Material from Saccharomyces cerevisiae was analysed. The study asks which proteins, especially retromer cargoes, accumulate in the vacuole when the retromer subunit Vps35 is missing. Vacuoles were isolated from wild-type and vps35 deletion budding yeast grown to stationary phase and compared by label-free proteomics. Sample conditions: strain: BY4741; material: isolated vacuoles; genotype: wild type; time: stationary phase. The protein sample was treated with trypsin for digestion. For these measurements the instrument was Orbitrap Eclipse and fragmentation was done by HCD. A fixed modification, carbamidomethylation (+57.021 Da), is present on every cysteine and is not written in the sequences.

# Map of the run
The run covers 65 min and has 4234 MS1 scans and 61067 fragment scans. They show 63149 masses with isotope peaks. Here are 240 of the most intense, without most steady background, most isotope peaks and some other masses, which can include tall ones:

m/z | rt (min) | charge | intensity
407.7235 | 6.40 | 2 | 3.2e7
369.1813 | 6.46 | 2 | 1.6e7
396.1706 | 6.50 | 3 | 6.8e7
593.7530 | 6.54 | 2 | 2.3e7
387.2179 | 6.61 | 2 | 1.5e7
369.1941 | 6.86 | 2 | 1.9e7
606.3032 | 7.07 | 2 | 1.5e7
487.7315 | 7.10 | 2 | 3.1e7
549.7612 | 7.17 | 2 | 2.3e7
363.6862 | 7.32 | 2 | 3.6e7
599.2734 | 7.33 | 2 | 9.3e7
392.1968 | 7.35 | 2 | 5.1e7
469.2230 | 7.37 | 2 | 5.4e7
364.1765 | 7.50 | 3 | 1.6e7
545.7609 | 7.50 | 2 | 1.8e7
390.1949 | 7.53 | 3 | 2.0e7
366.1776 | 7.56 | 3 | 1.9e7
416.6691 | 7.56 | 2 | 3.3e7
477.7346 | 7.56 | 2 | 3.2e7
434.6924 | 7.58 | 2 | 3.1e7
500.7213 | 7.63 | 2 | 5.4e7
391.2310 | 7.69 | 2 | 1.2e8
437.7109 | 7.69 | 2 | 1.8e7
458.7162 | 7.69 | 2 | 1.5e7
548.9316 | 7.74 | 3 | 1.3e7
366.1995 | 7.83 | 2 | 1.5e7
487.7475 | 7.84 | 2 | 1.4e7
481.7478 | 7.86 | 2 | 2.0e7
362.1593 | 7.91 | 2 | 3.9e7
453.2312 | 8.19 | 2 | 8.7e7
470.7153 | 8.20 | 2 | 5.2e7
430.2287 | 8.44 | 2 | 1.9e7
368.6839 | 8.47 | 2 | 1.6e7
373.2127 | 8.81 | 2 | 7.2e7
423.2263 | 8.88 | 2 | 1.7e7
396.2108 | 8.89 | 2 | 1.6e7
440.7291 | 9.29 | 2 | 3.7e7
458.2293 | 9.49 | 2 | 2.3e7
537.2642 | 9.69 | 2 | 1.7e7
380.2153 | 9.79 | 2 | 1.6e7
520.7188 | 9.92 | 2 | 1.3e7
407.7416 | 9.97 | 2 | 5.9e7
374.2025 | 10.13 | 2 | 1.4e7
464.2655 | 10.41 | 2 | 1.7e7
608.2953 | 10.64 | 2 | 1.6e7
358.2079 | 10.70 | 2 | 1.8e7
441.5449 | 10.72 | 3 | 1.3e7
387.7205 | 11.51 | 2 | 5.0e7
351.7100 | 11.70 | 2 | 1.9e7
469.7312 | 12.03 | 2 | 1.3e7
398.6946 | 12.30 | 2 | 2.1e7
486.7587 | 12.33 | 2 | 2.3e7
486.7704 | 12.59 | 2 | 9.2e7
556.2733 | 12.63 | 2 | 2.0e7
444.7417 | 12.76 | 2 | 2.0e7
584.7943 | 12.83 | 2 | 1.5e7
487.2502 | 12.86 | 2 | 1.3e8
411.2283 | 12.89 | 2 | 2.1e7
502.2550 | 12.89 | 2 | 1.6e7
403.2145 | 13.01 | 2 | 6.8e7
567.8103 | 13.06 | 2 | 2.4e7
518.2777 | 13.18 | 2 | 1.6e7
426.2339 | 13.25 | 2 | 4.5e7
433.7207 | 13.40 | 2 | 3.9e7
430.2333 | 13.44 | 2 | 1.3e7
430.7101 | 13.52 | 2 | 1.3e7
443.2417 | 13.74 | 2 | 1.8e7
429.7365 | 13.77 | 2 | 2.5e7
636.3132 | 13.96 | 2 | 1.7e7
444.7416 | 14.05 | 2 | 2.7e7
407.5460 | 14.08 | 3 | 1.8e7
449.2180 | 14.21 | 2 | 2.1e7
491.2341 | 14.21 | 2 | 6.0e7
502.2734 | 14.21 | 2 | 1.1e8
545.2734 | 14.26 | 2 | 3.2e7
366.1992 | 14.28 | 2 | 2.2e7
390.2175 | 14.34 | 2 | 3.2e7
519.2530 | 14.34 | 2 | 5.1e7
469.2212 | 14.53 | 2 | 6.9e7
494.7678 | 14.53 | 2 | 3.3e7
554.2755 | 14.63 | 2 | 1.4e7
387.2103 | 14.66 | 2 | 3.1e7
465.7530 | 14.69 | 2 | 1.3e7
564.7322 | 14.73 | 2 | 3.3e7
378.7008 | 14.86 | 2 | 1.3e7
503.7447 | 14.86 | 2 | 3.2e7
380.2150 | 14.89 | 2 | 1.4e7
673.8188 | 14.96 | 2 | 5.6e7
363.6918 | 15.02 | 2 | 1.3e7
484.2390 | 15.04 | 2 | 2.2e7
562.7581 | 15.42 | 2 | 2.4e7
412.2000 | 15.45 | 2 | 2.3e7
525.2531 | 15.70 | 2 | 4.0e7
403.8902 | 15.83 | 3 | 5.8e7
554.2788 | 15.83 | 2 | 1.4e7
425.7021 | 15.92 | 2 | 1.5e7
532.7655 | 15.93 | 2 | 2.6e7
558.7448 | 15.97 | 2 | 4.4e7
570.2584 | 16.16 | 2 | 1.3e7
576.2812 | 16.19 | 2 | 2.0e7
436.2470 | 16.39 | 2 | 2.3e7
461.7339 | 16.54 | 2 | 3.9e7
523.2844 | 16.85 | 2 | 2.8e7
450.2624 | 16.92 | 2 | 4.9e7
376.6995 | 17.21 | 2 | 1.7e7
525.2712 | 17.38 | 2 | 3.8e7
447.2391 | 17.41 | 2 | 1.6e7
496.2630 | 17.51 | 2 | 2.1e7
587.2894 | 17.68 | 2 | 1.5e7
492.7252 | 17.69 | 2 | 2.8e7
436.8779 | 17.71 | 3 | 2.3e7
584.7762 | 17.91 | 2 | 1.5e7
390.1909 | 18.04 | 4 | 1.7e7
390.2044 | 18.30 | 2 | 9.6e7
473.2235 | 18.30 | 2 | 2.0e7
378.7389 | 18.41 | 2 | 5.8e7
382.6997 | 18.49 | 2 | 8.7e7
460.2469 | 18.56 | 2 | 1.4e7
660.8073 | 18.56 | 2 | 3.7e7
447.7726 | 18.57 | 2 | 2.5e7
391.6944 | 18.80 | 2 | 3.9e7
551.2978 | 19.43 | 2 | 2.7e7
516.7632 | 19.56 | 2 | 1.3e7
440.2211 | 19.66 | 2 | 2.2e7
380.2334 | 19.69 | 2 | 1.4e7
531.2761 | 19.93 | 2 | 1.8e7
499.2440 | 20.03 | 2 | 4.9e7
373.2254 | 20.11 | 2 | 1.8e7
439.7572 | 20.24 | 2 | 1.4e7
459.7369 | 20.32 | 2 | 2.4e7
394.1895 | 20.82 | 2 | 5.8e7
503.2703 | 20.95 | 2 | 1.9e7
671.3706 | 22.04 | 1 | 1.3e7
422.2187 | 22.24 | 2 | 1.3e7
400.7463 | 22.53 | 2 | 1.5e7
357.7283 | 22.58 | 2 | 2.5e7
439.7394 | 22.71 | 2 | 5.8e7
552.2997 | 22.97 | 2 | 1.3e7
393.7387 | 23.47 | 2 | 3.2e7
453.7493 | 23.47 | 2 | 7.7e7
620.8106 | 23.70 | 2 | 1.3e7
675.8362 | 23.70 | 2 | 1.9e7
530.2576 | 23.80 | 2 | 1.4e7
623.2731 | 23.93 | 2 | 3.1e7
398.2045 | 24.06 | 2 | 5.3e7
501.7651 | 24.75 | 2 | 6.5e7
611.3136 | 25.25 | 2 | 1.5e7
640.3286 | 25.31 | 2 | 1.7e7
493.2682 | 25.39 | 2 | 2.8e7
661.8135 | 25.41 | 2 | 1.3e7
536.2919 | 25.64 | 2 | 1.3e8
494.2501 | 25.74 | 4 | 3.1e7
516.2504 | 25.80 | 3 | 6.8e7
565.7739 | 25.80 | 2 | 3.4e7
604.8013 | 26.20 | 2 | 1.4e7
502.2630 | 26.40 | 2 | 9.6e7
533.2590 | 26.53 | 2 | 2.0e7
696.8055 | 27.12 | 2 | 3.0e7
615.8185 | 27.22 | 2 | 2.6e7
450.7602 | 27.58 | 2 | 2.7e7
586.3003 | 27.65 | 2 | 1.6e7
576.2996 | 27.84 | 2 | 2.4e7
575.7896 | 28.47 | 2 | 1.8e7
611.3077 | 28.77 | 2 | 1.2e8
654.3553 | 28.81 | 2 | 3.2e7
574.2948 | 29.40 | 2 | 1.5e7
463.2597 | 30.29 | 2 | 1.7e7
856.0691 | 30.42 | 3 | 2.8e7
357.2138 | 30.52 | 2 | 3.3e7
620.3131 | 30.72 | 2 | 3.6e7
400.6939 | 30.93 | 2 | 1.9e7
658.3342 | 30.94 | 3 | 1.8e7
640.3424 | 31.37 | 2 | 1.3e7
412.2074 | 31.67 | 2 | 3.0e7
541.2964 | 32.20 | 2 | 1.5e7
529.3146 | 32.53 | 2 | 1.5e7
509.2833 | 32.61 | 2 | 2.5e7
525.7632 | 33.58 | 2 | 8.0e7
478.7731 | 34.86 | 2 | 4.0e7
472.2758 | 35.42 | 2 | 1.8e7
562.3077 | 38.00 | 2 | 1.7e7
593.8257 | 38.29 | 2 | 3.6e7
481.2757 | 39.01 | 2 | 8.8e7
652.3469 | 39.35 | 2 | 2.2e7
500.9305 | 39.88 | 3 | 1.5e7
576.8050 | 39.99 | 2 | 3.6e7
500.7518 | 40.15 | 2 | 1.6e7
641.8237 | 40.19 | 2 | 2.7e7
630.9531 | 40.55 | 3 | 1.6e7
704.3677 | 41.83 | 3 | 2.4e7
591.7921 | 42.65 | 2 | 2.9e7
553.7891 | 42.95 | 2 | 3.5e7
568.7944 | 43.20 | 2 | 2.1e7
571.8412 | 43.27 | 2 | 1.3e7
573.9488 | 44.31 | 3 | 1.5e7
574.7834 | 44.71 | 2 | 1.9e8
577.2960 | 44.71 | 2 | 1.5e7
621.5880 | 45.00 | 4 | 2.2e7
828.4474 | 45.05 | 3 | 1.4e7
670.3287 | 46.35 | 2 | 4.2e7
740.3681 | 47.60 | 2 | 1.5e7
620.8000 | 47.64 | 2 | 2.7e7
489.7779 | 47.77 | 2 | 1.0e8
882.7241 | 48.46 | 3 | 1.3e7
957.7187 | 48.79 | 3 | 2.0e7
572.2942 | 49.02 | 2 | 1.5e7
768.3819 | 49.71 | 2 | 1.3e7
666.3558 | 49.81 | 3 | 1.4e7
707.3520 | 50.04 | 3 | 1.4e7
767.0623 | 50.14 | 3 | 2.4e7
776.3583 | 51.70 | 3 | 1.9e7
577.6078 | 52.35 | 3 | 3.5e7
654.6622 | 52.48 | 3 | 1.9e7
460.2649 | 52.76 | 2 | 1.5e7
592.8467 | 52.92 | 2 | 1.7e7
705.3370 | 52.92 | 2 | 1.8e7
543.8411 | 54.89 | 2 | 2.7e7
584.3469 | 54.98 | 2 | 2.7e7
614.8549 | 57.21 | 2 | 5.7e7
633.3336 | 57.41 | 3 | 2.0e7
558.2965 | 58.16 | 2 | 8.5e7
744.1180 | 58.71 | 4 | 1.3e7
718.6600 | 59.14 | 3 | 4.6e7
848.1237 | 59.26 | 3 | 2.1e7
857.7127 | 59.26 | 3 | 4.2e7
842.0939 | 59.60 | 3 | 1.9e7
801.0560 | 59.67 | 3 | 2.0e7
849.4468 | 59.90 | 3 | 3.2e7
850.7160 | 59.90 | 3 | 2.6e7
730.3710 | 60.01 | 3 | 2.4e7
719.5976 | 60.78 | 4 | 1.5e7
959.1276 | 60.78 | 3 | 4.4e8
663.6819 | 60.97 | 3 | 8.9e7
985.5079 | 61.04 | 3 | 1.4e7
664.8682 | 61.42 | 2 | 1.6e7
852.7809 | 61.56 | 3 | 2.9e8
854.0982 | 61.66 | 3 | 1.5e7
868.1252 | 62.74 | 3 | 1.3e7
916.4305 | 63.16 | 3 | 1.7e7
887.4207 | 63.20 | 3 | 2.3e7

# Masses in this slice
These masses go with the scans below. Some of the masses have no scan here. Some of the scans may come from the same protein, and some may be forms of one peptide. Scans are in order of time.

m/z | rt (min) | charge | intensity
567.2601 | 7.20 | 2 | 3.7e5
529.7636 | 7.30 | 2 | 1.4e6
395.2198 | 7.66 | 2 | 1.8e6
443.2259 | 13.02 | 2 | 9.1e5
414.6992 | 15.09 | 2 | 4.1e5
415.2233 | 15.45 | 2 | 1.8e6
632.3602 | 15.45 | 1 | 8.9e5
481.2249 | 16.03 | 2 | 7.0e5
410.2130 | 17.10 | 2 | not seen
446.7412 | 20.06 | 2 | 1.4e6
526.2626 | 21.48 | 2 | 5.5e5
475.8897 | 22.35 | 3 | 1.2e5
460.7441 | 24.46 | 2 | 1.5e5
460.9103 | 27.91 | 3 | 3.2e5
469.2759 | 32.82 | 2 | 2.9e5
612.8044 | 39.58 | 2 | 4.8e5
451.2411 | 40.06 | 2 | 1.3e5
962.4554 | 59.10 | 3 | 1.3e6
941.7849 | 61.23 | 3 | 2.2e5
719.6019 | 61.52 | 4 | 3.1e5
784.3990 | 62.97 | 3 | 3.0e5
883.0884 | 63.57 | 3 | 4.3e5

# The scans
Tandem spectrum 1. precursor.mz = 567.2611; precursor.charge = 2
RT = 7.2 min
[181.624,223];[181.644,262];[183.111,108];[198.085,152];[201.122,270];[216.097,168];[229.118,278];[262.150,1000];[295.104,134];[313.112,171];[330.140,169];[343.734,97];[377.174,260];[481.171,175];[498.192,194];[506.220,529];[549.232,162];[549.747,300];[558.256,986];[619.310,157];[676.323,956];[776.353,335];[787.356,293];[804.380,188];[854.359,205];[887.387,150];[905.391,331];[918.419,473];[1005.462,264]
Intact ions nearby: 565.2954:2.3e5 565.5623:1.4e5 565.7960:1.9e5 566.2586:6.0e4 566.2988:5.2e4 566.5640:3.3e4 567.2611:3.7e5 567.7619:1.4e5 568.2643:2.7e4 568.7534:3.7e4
Matched peaks: 262.150 = y2 +SR, 377.174 = y3 +D, 506.220 = y4 +E, 619.310 = y5 +L, 676.323 = y6 +G, 804.380 = y7 +Q, 918.419 = y8 +N, 1005.462 = y9 +S, 216.097 = b2 +QS, 330.140 = b3 +N, 787.356 = y7-NH3, 198.085 = b2-H2O, 313.112 = b3-NH3, 498.192 = b5-NH3, 854.359 = b8-H2O, 558.256 = p-H2O^2
Rank 1: QSNQGLEDSR
Match probability: 99%

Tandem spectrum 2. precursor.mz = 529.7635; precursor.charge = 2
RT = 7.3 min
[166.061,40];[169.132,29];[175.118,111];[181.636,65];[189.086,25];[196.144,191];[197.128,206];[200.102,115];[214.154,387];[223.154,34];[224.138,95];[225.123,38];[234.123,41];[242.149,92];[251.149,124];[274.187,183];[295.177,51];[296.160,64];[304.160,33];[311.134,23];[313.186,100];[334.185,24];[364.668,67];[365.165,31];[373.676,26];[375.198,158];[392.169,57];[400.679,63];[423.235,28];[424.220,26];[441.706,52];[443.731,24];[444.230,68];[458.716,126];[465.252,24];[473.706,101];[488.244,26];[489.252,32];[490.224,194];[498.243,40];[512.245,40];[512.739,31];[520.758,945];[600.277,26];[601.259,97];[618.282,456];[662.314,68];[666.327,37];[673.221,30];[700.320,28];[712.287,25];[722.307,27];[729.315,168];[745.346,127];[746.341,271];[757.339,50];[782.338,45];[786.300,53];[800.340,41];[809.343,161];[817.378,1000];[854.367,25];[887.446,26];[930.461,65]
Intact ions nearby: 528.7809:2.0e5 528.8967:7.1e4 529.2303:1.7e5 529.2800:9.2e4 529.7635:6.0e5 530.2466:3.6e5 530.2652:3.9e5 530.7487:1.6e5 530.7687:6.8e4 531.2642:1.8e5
Matched peaks: 175.118 = y1 +R, 304.160 = y2 +E, 375.198 = y3 +A, 490.224 = y4 +D, 618.282 = y5 +Q, 746.341 = y6 +Q, 373.676 = y6^2, 817.378 = y7 +A, 930.461 = y8 +I, 242.149 = b2 +QI, 313.186 = b3 +A, 600.277 = y5-H2O, 601.259 = y5-NH3, 729.315 = y6-NH3, 364.668 = y6-H2O^2, 400.679 = y7-NH3^2, 224.138 = b2-H2O, 225.123 = b2-NH3, 295.177 = b3-H2O, 296.160 = b3-NH3, 423.235 = b4-H2O, 424.220 = b4-NH3, 214.154 = a2, 520.758 = p-H2O^2, 200.102 = internal AQ
Rank 1: QIAQQDAER
Match probability: 99%

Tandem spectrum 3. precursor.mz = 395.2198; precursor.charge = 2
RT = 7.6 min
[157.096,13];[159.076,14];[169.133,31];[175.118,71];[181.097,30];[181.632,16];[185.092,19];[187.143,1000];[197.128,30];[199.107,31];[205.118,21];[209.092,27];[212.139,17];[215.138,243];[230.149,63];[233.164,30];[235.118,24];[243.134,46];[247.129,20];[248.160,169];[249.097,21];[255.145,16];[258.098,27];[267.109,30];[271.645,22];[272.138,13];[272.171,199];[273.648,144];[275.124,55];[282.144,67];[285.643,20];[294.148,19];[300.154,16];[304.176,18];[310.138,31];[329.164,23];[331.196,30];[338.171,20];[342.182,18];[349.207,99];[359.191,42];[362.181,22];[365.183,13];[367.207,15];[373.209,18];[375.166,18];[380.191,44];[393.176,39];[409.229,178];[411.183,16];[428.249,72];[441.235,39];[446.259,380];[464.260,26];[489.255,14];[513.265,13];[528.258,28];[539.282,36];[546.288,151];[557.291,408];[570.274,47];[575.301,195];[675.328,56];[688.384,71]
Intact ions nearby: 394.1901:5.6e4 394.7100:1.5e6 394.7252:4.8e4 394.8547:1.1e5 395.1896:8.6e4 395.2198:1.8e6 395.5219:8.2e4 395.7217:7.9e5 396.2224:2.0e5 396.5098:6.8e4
Matched peaks: 248.160 = y2 +TK, 349.207 = y3 +T, 446.259 = y4 +P, 575.301 = y5 +E, 688.384 = y6 +L, 215.138 = b2 +TL, 441.235 = b4 +EP, 230.149 = y2-H2O, 331.196 = y3-H2O, 428.249 = y4-H2O, 557.291 = y5-H2O, 197.128 = b2-H2O, 187.143 = a2, 181.097 = internal PT-H2O, 199.107 = internal PT, 243.134 = internal LE, 282.144 = internal PTT-H2O, 300.154 = internal PTT
Rank 1: TLEPTTK
Match probability: 99%

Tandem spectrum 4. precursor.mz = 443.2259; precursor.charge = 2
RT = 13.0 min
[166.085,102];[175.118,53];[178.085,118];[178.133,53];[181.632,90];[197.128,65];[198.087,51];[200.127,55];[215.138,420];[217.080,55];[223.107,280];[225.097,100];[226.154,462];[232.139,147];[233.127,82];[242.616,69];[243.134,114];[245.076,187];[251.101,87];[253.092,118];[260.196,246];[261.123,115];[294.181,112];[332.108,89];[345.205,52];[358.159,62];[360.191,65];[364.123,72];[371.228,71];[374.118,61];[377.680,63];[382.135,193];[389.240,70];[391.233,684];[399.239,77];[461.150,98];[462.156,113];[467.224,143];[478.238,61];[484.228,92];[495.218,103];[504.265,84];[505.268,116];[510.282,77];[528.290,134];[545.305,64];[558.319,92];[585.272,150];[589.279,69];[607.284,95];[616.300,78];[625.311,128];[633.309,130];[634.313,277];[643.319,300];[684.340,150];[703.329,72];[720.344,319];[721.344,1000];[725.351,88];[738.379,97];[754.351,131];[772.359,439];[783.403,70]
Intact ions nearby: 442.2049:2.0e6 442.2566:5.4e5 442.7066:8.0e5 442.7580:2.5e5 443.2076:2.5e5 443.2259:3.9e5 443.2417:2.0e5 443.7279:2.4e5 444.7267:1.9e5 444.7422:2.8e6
Matched peaks: 166.085 = y1 +F, 294.181 = y2 +K, 391.233 = y3 +P, 528.290 = y4 +H, 643.319 = y5 +D, 772.359 = y6 +E, 243.134 = b2 +LE, 358.159 = b3 +D, 495.218 = b4 +H, 510.282 = y4-H2O, 625.311 = y5-H2O, 754.351 = y6-H2O, 377.680 = y6-H2O^2, 215.138 = a2, 467.224 = a4, 364.123 = internal EDH-H2O, 382.135 = internal EDH, 478.238 = internal DHPK
Rank 1: LEDHPKF
Match probability: 99%

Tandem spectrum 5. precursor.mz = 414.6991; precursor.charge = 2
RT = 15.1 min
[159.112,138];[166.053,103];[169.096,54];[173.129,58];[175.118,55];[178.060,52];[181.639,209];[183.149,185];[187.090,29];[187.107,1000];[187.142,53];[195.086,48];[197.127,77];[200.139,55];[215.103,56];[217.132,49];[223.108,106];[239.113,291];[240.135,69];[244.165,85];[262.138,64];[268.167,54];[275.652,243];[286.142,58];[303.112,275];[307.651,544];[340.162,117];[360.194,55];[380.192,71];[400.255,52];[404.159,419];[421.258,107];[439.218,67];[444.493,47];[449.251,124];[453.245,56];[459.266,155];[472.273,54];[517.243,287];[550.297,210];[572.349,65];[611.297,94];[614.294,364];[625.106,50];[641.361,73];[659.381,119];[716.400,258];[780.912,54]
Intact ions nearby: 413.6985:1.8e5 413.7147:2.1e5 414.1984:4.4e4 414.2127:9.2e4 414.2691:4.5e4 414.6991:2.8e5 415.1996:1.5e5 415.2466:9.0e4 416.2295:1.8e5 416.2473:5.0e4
Matched peaks: 166.053 = y1 +M[+15.9949], 303.112 = y2 +H, 404.159 = y3 +T, 517.243 = y4 +I, 614.294 = y5 +P, 307.651 = y5^2, 215.103 = b2 +DV, 239.113 = y2-CH4SO, 340.162 = y3-CH4SO, 453.245 = y4-CH4SO, 550.297 = y5-CH4SO, 275.652 = y5-CH4SO^2, 187.107 = a2, 197.127 = internal VP, 449.251 = internal PITH
Rank 1: DVPITHM[+15.9949]
Match probability: 99%

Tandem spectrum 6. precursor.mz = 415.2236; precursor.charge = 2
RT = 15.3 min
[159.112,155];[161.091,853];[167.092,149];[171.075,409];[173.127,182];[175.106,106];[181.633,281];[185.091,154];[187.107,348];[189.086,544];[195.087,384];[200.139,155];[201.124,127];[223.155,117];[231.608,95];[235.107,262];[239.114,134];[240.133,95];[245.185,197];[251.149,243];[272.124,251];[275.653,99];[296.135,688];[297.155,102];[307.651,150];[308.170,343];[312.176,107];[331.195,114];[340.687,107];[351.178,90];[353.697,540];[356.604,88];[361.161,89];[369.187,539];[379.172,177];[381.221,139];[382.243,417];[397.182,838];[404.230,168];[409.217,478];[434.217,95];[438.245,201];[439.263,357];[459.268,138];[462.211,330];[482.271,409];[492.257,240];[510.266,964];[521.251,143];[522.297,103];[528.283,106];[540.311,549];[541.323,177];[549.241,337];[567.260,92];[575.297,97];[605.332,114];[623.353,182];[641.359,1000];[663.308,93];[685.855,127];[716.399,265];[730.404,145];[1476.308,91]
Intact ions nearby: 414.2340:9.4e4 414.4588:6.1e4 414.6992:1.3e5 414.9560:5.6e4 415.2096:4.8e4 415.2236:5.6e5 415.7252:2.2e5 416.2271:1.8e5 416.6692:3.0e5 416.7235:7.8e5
Matched peaks: 245.185 = y2 +LI, 382.243 = y3 +H, 439.263 = y4 +G, 540.311 = y5 +T, 641.359 = y6 +T, 189.086 = b2 +ST, 522.297 = y5-H2O, 623.353 = y6-H2O, 312.176 = y6-H2O^2, 171.075 = b2-H2O, 272.124 = b3-H2O, 161.091 = a2, 296.135 = internal TGH, 308.170 = internal GHL, 397.182 = internal TTGH, 409.217 = internal TGHL
Rank 1: STTTGHLI
Match probability: 99%

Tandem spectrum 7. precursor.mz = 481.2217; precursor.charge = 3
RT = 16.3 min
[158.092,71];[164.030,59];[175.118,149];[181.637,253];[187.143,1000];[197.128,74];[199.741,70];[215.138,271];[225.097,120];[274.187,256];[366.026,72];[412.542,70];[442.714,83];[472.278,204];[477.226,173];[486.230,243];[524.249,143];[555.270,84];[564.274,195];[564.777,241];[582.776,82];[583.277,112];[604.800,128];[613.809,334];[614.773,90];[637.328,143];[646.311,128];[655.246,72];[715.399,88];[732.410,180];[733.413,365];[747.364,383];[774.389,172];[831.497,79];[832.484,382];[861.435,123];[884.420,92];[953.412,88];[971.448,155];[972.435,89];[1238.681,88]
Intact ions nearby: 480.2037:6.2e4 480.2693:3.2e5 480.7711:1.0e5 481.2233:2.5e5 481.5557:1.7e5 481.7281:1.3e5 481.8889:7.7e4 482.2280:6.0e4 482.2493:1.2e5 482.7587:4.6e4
Matched peaks: 175.118 = y1 +R, 524.249 = y4 +YGE, 637.328 = y5 +I, 774.389 = y6 +H, 861.435 = y7 +S, 614.773 = y10^2 +GM[+15.9949]Y, 158.092 = y1-NH3, 582.776 = y10-CH4SO^2, 583.277 = y10-CH4SO^2 isotope
Rank 1: VNGM[+15.9949]YSHIYGER
Match probability: 90%

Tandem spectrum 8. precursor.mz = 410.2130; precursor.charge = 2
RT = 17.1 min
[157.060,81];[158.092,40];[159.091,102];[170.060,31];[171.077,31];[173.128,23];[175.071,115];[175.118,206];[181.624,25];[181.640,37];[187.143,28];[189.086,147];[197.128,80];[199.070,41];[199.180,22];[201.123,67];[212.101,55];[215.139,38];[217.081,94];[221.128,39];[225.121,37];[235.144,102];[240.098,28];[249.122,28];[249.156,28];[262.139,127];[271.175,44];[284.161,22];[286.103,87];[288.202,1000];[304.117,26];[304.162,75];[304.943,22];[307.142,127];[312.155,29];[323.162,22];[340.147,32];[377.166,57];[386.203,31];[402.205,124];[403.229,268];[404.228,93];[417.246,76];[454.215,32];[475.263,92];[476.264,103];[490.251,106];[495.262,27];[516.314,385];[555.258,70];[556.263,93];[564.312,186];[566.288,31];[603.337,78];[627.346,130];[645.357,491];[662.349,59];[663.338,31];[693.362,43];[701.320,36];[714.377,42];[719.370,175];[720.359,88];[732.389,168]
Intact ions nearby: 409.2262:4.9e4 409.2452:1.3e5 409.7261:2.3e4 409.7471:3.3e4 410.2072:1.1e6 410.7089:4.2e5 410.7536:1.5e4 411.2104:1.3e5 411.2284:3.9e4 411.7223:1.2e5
Matched peaks: 175.118 = y1 +R, 288.202 = y2 +L, 403.229 = y3 +D, 516.314 = y4 +L, 645.357 = y5 +E, 732.389 = y6 +S, 175.071 = b2 +SS, 304.117 = b3 +E, 158.092 = y1-NH3, 271.175 = y2-NH3, 386.203 = y3-NH3, 627.346 = y5-H2O, 714.377 = y6-H2O, 157.060 = b2-H2O, 286.103 = b3-H2O, 189.086 = internal SE-CO, 199.070 = internal SE-H2O, 217.081 = internal SE
Rank 1: SSELDLR
Match probability: 99%

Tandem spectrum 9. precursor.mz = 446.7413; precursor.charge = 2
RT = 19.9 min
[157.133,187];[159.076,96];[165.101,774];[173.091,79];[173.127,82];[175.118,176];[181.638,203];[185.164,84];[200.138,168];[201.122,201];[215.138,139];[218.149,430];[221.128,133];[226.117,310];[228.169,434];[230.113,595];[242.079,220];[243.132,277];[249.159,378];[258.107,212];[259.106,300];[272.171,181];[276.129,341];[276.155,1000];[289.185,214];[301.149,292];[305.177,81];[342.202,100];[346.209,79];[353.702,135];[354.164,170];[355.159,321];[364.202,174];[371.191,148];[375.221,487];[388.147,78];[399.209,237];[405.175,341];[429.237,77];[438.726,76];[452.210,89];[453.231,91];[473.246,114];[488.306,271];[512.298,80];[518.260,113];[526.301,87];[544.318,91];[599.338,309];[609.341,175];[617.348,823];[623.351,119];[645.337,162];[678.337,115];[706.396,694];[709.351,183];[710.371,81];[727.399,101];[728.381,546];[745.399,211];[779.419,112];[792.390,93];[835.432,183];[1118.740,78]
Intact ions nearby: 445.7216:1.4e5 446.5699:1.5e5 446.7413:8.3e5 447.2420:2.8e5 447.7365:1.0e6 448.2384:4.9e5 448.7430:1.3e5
Matched peaks: 276.155 = y2 +KE, 375.221 = y3 +V, 488.306 = y4 +I, 617.348 = y5 +E, 745.399 = y6 +Q, 405.175 = b3 +FQE, 518.260 = b4 +I, 599.338 = y5-H2O, 728.381 = y6-NH3, 364.202 = y6-H2O^2, 259.106 = b2-NH3, 388.147 = b3-NH3, 342.202 = internal EIV, 371.191 = internal QEI
Rank 1: FQEIVKE
Match probability: 99%

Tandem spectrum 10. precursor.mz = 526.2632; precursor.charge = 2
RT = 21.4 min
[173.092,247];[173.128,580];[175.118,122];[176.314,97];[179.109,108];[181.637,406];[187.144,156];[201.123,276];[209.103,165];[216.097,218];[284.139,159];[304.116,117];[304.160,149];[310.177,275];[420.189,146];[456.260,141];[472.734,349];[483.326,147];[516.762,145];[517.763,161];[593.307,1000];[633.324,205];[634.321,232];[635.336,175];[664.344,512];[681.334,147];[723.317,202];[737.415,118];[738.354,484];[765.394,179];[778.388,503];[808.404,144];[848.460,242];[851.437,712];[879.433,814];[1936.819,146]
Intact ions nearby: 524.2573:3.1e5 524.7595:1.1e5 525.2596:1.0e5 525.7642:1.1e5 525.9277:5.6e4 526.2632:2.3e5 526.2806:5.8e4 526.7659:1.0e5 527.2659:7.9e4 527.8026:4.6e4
Matched peaks: 310.177 = y2 +YK, 593.307 = y4 +PW, 664.344 = y5 +A, 778.388 = y6 +N, 879.433 = y7 +T, 173.092 = b2 +AT
Rank 1: ATTNAPWYK
Match probability: 99%

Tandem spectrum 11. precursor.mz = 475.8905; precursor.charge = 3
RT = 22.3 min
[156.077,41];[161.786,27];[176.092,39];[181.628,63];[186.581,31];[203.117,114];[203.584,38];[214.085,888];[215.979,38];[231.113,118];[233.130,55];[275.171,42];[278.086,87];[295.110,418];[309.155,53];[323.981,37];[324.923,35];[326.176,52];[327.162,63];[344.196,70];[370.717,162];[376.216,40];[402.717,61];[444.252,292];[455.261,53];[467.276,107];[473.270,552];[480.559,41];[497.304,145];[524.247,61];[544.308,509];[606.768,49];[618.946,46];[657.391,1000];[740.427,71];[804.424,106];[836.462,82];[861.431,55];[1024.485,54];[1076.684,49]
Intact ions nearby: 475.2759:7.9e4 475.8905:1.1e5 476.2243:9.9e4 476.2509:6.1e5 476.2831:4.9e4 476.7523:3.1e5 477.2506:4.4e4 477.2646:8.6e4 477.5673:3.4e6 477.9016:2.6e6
Relative to scan 7, the neutral mass is about 15.99 Da lighter. Shared peaks include scan 7's y4 and y7. Shifted by that mass, divided by the ion's charge: that scan's y10^2 to 606.768.
Matched peaks: 524.247 = y4, 861.431 = y7 +SHI, 1024.485 = y8 +Y, 606.768 = y10^2 +GM
Rank 1: VNGMYSHIYGER
Match probability: 90%

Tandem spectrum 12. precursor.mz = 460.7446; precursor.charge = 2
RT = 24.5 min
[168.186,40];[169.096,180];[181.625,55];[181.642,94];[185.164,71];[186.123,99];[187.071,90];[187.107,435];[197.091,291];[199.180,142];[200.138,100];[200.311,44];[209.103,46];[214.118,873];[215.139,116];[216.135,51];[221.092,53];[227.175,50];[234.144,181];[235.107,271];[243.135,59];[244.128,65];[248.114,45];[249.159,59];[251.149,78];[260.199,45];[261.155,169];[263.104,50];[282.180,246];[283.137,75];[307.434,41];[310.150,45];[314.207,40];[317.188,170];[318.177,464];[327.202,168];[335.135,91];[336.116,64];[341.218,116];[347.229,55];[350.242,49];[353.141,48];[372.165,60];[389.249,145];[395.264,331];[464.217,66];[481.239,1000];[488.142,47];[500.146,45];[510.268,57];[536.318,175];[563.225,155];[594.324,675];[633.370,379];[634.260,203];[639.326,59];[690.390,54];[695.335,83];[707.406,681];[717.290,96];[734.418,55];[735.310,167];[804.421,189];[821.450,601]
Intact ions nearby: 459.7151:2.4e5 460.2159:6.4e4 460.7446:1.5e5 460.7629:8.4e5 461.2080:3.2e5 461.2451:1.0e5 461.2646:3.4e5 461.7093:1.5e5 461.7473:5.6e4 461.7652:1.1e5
Matched peaks: 389.249 = y3 +ITR, 536.318 = y4 +F, 633.370 = y5 +P, 317.188 = y5^2, 734.418 = y6 +T, 187.071 = b2 +AD
Rank 1: ADTPFITR
Match probability: 90%
Looks chimeric with: VNLLYGNK, charge 2, m/z 460.76; its peaks: 214.118 = b2, 261.155 = y2, 318.177 = y3, 327.202 = b3, 481.239 = y4, 594.324 = y5, 707.406 = y6, 821.450 = y7

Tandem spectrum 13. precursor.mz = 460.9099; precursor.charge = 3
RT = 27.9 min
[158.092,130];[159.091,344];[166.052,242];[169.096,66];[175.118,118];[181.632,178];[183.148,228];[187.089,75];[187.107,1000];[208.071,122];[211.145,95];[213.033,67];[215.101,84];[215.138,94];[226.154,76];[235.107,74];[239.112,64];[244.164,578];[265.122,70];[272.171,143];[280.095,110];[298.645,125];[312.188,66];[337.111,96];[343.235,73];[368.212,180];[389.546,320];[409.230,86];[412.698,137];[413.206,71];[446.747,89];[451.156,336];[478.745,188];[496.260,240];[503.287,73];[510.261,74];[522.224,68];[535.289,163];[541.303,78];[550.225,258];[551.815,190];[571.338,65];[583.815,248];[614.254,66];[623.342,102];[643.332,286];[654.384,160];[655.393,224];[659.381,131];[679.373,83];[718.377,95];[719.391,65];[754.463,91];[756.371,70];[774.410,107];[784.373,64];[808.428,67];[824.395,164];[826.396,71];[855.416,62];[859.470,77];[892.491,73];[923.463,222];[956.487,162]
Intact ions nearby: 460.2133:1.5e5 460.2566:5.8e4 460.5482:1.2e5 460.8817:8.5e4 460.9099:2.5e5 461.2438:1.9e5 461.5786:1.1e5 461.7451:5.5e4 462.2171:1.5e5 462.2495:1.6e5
Compared with scan 5, this peptide measures about 552.32 Da heavier. Recurring here: scan 5's b2. Moved by the same mass, divided by the ion's charge: scan 5's y1 to 718.377 (y6 here), y3 to 956.487 (y8 here), y5^2 to 583.815 (y10^2 here).
Matched peaks: 244.164 = y2 +PK, 343.235 = y3 +V, 571.338 = y5 +VE, 718.377 = y6 +M[+15.9949], 956.487 = y8 +TH, 478.745 = y8^2, 535.289 = y9^2 +I, 583.815 = y10^2 +P, 389.546 = y10^3, 215.101 = b2 +DV, 226.154 = y2-H2O, 654.384 = y6-CH4SO, 892.491 = y8-CH4SO, 446.747 = y8-CH4SO^2, 503.287 = y9-CH4SO^2, 551.815 = y10-CH4SO^2, 187.107 = a2, 312.188 = internal PIT
Rank 1: DVPITHM[+15.9949]VEVPK
Match probability: 99%

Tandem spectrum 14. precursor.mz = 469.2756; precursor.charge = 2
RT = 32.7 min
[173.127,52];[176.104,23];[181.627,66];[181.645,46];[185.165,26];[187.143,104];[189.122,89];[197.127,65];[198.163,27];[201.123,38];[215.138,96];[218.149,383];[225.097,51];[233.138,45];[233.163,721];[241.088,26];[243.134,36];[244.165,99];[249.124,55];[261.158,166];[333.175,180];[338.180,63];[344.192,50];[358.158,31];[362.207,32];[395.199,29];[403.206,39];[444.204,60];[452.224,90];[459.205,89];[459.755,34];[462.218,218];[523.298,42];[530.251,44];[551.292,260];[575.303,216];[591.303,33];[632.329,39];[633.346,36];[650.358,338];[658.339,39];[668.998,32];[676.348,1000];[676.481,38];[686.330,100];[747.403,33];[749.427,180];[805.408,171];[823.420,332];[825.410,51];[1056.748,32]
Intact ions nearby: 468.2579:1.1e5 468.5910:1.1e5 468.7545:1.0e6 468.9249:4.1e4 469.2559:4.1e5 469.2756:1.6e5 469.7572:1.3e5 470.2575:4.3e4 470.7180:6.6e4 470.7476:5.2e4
Matched peaks: 189.122 = y2 +IG, 225.097 = b2 +SH, 338.180 = b3 +I, 452.224 = b4 +N, 551.292 = b5 +V, 650.358 = b6 +V, 749.427 = b7 +V, 523.298 = a5
Rank 1: SHINVVVIG
Match probability: 99%

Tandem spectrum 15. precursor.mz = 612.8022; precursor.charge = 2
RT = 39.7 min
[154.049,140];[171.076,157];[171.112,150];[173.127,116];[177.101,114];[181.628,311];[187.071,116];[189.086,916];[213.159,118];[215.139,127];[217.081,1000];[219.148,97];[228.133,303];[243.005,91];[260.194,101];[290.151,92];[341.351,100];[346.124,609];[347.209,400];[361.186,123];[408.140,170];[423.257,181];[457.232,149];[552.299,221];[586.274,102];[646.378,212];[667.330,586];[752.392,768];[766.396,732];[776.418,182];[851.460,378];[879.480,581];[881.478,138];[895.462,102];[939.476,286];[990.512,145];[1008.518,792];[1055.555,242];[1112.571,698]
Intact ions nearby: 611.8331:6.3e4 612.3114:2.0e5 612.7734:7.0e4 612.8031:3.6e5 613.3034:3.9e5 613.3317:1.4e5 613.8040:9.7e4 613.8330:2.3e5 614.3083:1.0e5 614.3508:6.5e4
Matched peaks: 260.194 = y2 +LK, 423.257 = y3 +Y, 552.299 = y4 +E, 667.330 = y5 +D, 766.396 = y6 +V, 879.480 = y7 +L, 1008.518 = y8 +E, 217.081 = b2 +SE, 346.124 = b3 +E, 990.512 = y8-H2O, 189.086 = a2, 213.159 = internal LV, 408.140 = internal DEY
Rank 1: SEELVDEYLK
Match probability: 99%

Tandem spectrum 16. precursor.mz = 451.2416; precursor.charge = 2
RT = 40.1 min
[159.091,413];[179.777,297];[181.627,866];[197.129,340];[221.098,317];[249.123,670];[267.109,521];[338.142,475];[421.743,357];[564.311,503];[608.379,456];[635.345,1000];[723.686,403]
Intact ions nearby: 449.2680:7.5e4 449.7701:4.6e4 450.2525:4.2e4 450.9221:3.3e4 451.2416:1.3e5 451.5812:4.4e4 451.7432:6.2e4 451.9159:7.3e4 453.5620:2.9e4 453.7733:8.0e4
Matched peaks: 267.109 = b2 +EH, 338.142 = b3 +A, 564.311 = b5 +LL, 635.345 = b6 +A, 249.123 = y2-H2O
Rank 1: EHALLAFT
Match probability: 95%

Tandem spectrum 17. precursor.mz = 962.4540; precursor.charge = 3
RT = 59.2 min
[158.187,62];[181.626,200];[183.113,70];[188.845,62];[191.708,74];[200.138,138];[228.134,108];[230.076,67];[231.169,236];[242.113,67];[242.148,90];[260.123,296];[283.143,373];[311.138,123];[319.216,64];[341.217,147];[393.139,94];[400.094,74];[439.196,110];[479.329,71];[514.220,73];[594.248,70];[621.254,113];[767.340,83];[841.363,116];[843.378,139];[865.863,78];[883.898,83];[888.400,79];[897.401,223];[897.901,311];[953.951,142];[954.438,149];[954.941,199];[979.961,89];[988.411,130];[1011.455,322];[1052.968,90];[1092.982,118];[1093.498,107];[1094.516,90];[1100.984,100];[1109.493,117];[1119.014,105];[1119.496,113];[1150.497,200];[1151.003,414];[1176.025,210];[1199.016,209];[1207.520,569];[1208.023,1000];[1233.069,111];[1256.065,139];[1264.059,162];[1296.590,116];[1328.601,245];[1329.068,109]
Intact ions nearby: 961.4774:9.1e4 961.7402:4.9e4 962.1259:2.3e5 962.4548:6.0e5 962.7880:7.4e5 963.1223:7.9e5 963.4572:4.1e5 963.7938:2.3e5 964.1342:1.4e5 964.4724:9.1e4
Matched peaks: 231.169 = y2 +VL, 311.138 = b2 +YF, 439.196 = b3 +Q, 897.401 = b15^2, 1011.455 = b17^2 +ID, 1092.982 = b18^2 +Y, 1150.497 = b19^2 +D, 1207.520 = b20^2 +N, 1264.059 = b21^2 +L, 341.217 = y3-H2O, 888.400 = b15-H2O^2, 1199.016 = b20-NH3^2, 283.143 = a2, 242.113 = internal TTG-H2O, 260.123 = internal TTG, 393.139 = internal YDN, 897.901 = b15^2 isotope, 1151.003 = b19^2 isotope, 1208.023 = b20^2 isotope
Rank 1: YFQSM[+15.9949]PYHVDHTTGLIDYDNLQVL
Match probability: 90%

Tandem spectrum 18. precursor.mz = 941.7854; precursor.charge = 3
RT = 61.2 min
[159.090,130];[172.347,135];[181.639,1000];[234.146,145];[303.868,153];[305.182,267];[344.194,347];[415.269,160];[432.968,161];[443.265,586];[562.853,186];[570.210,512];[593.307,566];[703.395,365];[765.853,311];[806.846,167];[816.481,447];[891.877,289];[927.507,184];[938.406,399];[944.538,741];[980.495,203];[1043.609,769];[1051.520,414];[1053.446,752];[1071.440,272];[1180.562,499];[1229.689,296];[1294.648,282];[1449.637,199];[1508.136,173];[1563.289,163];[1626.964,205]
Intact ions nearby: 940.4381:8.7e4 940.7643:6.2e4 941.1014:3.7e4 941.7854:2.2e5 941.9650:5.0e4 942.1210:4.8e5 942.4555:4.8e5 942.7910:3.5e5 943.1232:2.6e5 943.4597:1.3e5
Matched peaks: 593.307 = y4, 1051.520 = y9, 1180.562 = y10 +E, 344.194 = b3 +VPF, 443.265 = b4 +V, 415.269 = a4, 159.090 = immonium W
Rank 1: VPFVPISGWNGDNM[+15.9949]IEATTNAPWYK
Match probability: 90%

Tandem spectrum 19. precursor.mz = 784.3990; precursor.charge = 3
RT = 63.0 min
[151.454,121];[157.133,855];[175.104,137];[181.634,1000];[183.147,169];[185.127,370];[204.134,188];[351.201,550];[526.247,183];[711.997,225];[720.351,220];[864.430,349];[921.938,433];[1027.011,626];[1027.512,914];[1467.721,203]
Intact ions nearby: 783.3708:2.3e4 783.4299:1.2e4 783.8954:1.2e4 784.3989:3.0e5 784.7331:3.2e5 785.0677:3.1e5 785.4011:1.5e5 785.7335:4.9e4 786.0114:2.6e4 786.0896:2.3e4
Matched peaks: 204.134 = y2 +GK, 351.201 = y3 +F, 1467.721 = y12, 864.430 = y14^2 +FI, 921.938 = y15^2 +D, 1027.011 = y17^2 +PI, 185.127 = b2 +AL, 157.133 = a2, 1027.512 = y17^2 isotope
Rank 1: ALNPIDFITHQLCNSYIFGK
Match probability: 90%

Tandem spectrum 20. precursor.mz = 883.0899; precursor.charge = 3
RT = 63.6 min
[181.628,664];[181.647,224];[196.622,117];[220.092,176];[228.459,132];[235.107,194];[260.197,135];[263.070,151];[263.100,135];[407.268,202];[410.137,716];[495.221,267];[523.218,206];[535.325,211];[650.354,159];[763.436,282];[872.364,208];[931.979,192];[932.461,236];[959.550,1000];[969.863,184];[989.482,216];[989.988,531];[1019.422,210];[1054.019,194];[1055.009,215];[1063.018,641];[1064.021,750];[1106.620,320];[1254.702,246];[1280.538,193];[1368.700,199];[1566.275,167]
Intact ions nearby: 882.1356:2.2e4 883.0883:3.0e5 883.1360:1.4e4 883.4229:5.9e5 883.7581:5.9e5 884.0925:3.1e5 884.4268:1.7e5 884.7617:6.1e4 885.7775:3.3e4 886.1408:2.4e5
Matched peaks: 260.197 = y2 +LK, 407.268 = y3 +F, 535.325 = y4 +Q, 650.354 = y5 +D, 763.436 = y6 +I, 959.550 = y8 +PV, 1106.620 = y9 +F, 1368.700 = y11 +DF, 931.979 = y16^2, 989.482 = y17^2 +D, 1063.018 = y18^2 +F, 263.100 = b2 +FD, 410.137 = b3 +M[+15.9949], 523.218 = b4 +I, 872.364 = b7 +FDS, 1054.019 = y18-H2O^2, 235.107 = a2, 263.070 = internal DM[+15.9949]
Rank 1: FDM[+15.9949]IFDSVGNHDFFPVIDQFLK
Match probability: 99%

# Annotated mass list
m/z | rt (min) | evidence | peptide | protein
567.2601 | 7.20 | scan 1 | QSNQGLEDSR | KEX1
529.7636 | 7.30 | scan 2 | QIAQQDAER | PHB1
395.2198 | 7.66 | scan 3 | TLEPTTK | SHM1
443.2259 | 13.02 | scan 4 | LEDHPKF | TEF1
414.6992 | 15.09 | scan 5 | DVPITHM[+15.9949] | YIM1
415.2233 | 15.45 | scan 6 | STTTGHLI | TEF1
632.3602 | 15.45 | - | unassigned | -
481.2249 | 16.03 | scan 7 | VNGM[+15.9949]YSHIYGER | YIM1
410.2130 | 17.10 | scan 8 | SSELDLR | YIM1
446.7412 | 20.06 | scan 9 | FQEIVKE | TEF1
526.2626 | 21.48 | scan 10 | ATTNAPWYK | TEF1
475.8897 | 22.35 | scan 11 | VNGMYSHIYGER | YIM1
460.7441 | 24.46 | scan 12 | ADTPFITR | MRPS28
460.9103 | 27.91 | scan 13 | DVPITHM[+15.9949]VEVPK | YIM1
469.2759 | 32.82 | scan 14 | SHINVVVIG | TEF1
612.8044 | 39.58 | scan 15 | SEELVDEYLK | RTC3
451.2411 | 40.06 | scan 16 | EHALLAFT | TEF1
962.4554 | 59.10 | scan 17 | YFQSM[+15.9949]PYHVDHTTGLIDYDNLQVL | SHM1
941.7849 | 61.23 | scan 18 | VPFVPISGWNGDNM[+15.9949]IEATTNAPWYK | TEF1
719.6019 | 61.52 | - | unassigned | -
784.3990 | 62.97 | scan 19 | ALNPIDFITHQLCNSYIFGK | YIM1
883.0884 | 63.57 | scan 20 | FDM[+15.9949]IFDSVGNHDFFPVIDQFLK | YIM1

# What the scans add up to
- Scans 3 and 17: 2 peptides of Serine hydroxymethyltransferase, mitochondrial (SHM1, P37292). These scans cover residues 174-197 and 444-450 of its 490 residues.
- Scans 4, 6, 9, 10, 14, 16 and 18: 7 peptides of Elongation factor 1-alpha (TEF1, P02994). These scans cover residues 6-14, 21-28, 135-142, 165-171, 186-210 and 385-391 of its 458 residues.
- Scans 5, 7, 8, 11, 13, 19 and 20: 6 peptides of Protein YIM1 (YIM1, P28625). These scans cover residues 24-30, 46-65, 95-106, 120-131 and 241-262 of its 365 residues.